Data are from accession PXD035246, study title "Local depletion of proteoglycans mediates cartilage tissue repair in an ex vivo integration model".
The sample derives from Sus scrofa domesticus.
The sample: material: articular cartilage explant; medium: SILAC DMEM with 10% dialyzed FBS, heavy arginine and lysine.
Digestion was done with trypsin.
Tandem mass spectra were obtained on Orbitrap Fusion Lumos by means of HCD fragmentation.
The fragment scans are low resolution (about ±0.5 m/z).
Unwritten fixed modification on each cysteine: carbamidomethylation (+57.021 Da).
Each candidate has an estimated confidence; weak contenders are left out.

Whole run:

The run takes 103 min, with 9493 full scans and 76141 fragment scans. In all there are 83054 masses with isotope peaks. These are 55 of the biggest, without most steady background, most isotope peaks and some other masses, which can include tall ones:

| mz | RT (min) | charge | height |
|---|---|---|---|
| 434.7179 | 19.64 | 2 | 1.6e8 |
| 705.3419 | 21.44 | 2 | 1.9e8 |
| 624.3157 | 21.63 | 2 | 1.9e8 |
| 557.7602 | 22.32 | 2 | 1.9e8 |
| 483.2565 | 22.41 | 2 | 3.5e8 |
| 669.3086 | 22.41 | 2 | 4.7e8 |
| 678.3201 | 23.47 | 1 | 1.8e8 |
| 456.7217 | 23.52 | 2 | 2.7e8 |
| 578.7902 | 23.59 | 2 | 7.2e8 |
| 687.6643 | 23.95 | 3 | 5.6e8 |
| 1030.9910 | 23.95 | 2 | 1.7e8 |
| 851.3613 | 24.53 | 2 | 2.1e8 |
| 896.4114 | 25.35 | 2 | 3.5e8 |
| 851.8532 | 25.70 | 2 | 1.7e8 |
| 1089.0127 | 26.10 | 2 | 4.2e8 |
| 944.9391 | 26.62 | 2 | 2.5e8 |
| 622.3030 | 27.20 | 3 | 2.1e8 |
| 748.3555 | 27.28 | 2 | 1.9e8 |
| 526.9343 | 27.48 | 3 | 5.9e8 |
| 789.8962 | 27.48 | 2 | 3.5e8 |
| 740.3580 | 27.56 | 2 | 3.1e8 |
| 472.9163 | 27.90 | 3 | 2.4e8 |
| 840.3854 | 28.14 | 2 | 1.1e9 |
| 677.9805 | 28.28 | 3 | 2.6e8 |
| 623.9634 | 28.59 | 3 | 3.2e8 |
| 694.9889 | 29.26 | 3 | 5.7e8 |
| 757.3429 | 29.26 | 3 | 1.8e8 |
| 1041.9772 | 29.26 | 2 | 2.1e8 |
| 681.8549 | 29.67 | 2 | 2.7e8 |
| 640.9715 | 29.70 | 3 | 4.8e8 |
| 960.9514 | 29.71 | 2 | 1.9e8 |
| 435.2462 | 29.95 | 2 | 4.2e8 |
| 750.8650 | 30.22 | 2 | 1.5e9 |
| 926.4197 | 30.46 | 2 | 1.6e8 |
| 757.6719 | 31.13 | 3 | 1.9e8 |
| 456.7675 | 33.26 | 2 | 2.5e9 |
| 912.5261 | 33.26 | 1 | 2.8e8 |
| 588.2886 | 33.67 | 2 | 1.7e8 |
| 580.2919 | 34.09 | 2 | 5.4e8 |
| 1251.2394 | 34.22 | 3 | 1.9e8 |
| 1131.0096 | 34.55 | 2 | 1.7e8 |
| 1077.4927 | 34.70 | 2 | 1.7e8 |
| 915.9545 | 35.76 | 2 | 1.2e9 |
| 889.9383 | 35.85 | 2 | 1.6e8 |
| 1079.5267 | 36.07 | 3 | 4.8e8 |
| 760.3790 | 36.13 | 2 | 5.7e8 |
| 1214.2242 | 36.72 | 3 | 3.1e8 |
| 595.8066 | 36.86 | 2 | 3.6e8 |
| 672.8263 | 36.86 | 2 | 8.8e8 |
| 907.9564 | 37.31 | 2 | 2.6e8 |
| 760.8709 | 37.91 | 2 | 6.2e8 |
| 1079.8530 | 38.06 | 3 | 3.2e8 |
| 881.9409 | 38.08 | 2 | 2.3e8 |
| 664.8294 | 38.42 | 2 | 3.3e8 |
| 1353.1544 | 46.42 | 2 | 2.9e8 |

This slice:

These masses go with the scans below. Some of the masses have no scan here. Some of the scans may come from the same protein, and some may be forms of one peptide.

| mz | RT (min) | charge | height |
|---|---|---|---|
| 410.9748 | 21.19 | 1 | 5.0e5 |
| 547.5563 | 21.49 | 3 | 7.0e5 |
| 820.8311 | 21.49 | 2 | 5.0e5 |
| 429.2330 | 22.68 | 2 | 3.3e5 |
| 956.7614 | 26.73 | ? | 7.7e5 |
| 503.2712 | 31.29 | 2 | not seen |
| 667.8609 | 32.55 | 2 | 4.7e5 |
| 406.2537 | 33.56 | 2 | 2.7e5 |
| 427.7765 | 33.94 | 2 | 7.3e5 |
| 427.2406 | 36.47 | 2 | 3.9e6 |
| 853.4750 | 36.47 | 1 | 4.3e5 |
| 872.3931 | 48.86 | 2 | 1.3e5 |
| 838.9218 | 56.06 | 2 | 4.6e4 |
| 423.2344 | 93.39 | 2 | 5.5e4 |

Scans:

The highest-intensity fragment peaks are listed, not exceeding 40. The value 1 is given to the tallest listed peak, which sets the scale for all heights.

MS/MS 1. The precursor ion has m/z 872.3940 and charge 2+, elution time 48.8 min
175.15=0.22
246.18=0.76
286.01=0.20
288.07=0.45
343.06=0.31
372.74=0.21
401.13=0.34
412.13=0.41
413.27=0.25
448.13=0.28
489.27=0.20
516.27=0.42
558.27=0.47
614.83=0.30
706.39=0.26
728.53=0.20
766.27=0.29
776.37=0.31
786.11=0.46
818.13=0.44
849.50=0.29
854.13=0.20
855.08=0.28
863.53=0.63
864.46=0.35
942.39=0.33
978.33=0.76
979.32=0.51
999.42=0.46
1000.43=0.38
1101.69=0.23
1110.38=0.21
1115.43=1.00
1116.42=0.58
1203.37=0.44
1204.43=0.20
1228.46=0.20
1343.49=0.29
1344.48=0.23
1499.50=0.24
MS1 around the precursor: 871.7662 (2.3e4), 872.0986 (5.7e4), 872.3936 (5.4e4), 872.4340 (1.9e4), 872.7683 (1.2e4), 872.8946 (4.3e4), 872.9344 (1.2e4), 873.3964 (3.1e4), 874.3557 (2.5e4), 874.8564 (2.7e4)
Ion assignments: 175.15 [y1]; 246.18 [y2]; 288.07 [b2]; 401.13 [b3]; 448.13 [y4]; 516.27 [b4]; 558.27 [y9++]; 614.83 [y10++]; 766.27 [b6]; 786.11 [y13++]; 863.53 [precursor-H2O++]; 978.33 [y8]; 979.32 [y8 M+1]; 1115.43 [y9]; 1116.42 [y9 M+1]; 1228.46 [y10]; 1343.49 [y11]; 1344.48 [y11 M+1]
Match: (ac)-MNLDIHCEQLSDAR, probability 99%

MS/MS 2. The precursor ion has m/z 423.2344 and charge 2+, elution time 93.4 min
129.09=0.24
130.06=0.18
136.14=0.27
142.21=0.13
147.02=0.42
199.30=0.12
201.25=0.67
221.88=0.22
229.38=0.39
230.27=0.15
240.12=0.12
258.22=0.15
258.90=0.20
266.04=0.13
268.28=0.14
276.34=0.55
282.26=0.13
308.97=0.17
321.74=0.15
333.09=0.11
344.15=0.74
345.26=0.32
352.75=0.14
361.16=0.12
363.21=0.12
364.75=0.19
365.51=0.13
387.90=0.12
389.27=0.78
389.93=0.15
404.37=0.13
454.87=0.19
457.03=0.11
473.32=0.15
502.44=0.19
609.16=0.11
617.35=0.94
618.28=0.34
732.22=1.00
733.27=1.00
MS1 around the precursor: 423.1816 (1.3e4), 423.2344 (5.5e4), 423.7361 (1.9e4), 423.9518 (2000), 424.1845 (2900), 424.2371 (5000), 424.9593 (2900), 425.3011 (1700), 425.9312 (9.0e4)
Ion assignments: 129.09 [y1-H2O]; 147.02 [y1]; 201.25 [a2]; 258.22 [y2-H2O]; 276.34 [y2]; 344.15 [b3]; 389.27 [y3]; 502.44 [y4]; 617.35 [y5]; 618.28 [y5 M+1]; 732.22 [y6]
Match: LDDILEK, probability 99%

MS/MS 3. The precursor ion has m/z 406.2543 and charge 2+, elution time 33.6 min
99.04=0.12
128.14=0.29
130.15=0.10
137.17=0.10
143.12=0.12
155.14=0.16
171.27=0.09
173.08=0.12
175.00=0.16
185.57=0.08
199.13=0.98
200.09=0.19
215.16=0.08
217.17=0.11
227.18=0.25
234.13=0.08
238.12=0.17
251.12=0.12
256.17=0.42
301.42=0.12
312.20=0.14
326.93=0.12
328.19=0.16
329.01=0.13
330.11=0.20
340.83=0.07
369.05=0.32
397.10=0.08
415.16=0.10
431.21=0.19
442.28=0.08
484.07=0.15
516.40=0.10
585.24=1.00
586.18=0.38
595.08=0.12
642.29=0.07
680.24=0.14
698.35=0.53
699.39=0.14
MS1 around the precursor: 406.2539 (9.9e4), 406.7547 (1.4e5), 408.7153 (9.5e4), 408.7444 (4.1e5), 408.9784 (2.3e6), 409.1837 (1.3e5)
Ion assignments: 155.14 [y1]; 199.13 [a2]; 227.18 [b2]; 251.12 [y2-NH3]; 328.19 [a3]; 340.83 [y6-H2O++]; 369.05 [y3]; 397.10 [precursor-H2O++]; 585.24 [y5]; 586.18 [y5 M+1]; 698.35 [y6]; 699.39 [y6 M+1]
Match: ILESTLK(+8), probability 75%

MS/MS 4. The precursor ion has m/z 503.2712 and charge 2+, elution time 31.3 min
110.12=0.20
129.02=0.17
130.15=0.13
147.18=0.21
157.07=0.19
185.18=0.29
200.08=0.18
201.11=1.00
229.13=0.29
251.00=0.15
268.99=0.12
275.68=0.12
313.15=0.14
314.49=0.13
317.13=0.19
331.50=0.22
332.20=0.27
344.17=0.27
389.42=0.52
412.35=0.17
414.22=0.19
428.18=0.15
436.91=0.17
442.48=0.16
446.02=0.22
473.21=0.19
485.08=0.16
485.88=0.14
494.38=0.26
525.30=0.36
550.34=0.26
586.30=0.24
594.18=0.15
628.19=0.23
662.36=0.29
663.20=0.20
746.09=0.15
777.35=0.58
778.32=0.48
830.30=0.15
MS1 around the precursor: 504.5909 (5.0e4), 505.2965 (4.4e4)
Ion assignments: 110.12 [immonium H]; 185.18 [y1]; 201.11 [a2]; 229.13 [b2]; 313.15 [y2]; 344.17 [b3]; 389.42 [y6++]; 412.35 [y3]; 446.02 [y7++]; 494.38 [precursor-H2O++]; 525.30 [y4]; 594.18 [b5]; 662.36 [y5]; 777.35 [y6]
Match: DIDHLVQR(+10), probability 99%

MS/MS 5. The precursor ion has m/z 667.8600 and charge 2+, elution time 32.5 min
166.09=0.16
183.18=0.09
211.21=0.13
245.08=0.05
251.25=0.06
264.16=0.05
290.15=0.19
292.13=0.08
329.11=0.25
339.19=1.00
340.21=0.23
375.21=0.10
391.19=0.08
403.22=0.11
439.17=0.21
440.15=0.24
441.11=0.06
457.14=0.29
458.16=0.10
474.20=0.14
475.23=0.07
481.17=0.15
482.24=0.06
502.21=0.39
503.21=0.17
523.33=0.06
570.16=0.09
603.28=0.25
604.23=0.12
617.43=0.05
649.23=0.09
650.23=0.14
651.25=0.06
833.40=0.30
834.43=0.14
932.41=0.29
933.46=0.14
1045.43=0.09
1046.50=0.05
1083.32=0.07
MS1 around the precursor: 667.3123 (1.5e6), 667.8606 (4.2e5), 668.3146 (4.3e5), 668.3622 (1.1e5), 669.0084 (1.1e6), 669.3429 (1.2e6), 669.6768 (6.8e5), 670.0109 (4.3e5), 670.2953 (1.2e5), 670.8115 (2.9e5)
Ion assignments: 290.15 [b3]; 375.21 [a4]; 391.19 [y3]; 403.22 [b4]; 474.20 [a5]; 502.21 [b5]; 503.21 [b5 M+1]; 523.33 [y9++]; 617.43 [y11++]; 833.40 [y7]; 834.43 [y7 M+1]; 932.41 [y8]; 933.46 [y8 M+1]; 1045.43 [y9]; 1046.50 [y9 M+1]
Match: TGMIVGQEKPFK, probability 75%

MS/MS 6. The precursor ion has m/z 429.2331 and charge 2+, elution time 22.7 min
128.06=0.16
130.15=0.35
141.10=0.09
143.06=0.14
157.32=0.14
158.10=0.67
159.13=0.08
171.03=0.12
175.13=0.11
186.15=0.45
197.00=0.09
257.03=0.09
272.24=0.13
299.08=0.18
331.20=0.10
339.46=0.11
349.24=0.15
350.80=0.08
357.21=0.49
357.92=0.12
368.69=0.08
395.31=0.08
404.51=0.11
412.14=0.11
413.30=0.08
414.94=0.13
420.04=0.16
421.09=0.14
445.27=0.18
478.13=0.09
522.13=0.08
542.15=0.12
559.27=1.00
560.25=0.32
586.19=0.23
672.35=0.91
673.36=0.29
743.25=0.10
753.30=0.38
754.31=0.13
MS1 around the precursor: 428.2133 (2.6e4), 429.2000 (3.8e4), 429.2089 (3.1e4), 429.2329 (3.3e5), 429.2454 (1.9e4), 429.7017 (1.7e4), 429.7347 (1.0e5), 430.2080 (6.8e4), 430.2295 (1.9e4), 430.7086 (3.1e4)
Ion assignments: 158.10 [a2]; 175.13 [y1]; 186.15 [b2]; 299.08 [b3]; 331.20 [y3]; 445.27 [y4]; 559.27 [y5]; 560.25 [y5 M+1]; 672.35 [y6]; 673.36 [y6 M+1]; 743.25 [y7]
Match: NAINNGVR, probability 99%

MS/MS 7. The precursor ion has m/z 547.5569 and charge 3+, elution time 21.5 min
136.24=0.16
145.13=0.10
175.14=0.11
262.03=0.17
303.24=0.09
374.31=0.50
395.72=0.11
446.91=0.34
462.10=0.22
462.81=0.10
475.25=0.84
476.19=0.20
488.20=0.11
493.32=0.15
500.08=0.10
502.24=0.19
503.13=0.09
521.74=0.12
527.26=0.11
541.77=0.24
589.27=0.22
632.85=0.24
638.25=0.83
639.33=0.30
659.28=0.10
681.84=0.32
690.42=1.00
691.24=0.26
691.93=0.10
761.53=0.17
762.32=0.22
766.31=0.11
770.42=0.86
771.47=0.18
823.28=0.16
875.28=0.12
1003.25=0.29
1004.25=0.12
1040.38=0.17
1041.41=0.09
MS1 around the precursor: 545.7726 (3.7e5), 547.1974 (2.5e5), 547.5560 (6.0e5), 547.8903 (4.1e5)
Ion assignments: 175.14 [y1]; 262.03 [b2]; 303.24 [y2]; 374.31 [y3]; 475.25 [y4]; 476.19 [y4 M+1]; 493.32 [b9-H2O++]; 502.24 [b9++]; 541.77 [precursor-H2O+++]; 589.27 [y10++]; 632.85 [y11++]; 638.25 [y5]; 639.33 [y5 M+1]; 690.42 [y12++]; 766.31 [y6]; 770.42 [y13++]; 823.28 [y7]; 875.28 [b8]; 1003.25 [b9]; 1004.25 [b9 M+1]; 1040.38 [y9]; 1041.41 [y9 M+1]
Match: TCDSHGCGQYTAQR, probability 99%

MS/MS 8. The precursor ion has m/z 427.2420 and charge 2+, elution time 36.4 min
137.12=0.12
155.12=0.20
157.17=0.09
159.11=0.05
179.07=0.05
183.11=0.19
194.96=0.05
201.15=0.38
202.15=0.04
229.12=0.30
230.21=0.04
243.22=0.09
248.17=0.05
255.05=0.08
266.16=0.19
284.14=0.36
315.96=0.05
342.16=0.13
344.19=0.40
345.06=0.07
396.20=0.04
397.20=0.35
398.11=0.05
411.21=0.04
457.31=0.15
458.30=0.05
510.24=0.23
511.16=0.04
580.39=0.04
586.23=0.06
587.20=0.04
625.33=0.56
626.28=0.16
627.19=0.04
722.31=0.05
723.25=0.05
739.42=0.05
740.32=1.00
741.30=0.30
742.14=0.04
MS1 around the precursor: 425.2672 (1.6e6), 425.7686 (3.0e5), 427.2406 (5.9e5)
Against scan 2, this peptide measures about 8.02 Da heavier. The peaks in common include scan 2's b3. Shifted by that mass: that scan's y1 to 155.12, y2 to 284.14, y3 to 397.20, y4 to 510.24, y5 to 625.33.
Ion assignments: 137.12 [y1-H2O]; 155.12 [y1]; 201.15 [a2]; 229.12 [b2]; 266.16 [y2-H2O]; 284.14 [y2]; 344.19 [b3]; 397.20 [y3]; 398.11 [y3 M+1]; 457.31 [b4]; 458.30 [b4 M+1]; 510.24 [y4]; 511.16 [y4 M+1]; 625.33 [y5]; 626.28 [y5 M+1]; 722.31 [y6-H2O]; 740.32 [y6]; 741.30 [y6 M+1]
Match: LDDILEK(+8), probability 99%

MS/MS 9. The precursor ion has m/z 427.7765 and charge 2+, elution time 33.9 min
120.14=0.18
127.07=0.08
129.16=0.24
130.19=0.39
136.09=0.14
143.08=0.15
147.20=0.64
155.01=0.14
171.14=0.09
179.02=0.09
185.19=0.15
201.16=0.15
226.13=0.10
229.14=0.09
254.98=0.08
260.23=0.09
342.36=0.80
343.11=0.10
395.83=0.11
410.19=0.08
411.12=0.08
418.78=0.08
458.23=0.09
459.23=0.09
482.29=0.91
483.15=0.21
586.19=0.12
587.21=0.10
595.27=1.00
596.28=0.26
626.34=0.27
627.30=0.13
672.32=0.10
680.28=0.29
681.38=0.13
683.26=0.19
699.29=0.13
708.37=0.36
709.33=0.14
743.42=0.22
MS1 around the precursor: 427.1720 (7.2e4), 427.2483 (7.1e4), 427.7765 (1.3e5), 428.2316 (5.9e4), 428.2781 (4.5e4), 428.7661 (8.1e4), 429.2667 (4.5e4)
Ion assignments: 129.16 [a1 or y1-H2O]; 147.20 [y1]; 260.23 [y2]; 418.78 [precursor-H2O++]; 482.29 [b4]; 483.15 [b4 M+1]; 595.27 [b5]; 596.28 [b5 M+1]; 708.37 [b6]; 709.33 [b6 M+1]
Match: RLPDLIK, probability 60%

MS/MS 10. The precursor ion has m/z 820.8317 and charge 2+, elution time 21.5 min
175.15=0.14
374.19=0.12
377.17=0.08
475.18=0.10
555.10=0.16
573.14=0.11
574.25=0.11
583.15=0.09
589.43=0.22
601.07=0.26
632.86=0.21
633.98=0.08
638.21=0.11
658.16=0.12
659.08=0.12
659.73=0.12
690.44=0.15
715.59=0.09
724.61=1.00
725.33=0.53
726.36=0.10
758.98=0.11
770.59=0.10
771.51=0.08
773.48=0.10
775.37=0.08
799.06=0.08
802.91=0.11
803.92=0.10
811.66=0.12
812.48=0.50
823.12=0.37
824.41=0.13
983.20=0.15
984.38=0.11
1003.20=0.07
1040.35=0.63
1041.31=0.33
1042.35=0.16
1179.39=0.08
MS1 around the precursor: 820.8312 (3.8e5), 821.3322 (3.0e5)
Same neutral mass as scan 7, in a different charge state and at about the same time. Recurring here: that scan's y4, y5, y7, y9, y10++, y11++, y12++ and y13++.
Ion assignments: 175.15 [y1]; 374.19 [y3]; 377.17 [b3]; 475.18 [y4]; 573.14 [a5]; 583.15 [b5-H2O]; 589.43 [y10++]; 601.07 [b5]; 632.86 [y11++]; 638.21 [y5]; 658.16 [b6]; 690.44 [y12++]; 770.59 [y13++]; 811.66 [precursor-H2O++]; 823.12 [y7]; 983.20 [y8]; 984.38 [y8 M+1]; 1003.20 [b9]; 1040.35 [y9]; 1041.31 [y9 M+1]
Match: TCDSHGCGQYTAQR, probability 99%

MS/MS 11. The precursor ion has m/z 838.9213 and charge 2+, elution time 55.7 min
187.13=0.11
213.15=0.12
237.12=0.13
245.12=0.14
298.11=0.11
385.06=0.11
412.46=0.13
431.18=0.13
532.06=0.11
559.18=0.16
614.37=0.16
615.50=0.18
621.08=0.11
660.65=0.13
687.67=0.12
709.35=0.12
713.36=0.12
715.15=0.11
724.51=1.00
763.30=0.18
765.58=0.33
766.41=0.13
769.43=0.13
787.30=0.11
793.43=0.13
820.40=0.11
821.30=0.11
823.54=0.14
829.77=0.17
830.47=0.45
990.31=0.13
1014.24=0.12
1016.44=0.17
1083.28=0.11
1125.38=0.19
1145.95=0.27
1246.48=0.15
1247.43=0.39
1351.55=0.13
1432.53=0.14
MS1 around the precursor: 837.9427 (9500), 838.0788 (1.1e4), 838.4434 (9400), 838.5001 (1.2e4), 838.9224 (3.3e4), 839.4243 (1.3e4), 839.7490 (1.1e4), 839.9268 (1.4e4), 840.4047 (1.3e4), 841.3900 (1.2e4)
Ion assignments: 245.12 [b2]; 431.18 [b4]; 532.06 [b5]; 559.18 [y5]; 765.58 [y14++]; 829.77 [precursor-H2O++]; 990.31 [b9]; 1016.44 [y9]; 1246.48 [y11]; 1247.43 [b11]; 1432.53 [y13]
Match: FPDATETDLQELVAK, probability 99%

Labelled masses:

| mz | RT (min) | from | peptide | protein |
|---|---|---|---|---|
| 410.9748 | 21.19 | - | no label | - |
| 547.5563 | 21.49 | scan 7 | TCDSHGCGQYTAQR | LECT2 |
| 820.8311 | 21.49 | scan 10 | TCDSHGCGQYTAQR | LECT2 |
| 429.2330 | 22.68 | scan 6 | NAINNGVR | LECT2 |
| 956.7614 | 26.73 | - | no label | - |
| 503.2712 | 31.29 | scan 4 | DIDHLVQR(+10) | LMAN1 |
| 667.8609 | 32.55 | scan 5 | TGMIVGQEKPFK (uncertain) | LECT2, if the peptide is right |
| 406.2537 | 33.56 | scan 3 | ILESTLK(+8) (uncertain) | GC of Bos taurus, a contaminant, if the peptide is right |
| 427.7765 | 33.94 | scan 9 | RLPDLIK (uncertain) | GFPT1, if the peptide is right |
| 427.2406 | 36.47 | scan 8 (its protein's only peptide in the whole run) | LDDILEK(+8) | MATN3 (rests on one peptide) |
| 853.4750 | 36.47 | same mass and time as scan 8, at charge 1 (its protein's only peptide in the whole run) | LDDILEK(+8) | MATN3 (rests on one peptide) |
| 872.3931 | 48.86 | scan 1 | (ac)-MNLDIHCEQLSDAR | RNH1 |
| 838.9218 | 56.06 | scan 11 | FPDATETDLQELVAK | GC of Bos taurus, a contaminant |
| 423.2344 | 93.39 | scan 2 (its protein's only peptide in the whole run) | LDDILEK | MATN3 (rests on one peptide) |

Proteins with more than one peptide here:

- Scans 6, 7 and 10: 2 peptides of Leukocyte cell derived chemotaxin 2 (LECT2, A0A8D1KYA7). These scans cover residues 40-53 and 90-97 of its 201 residues. Scan 5 may belong here too.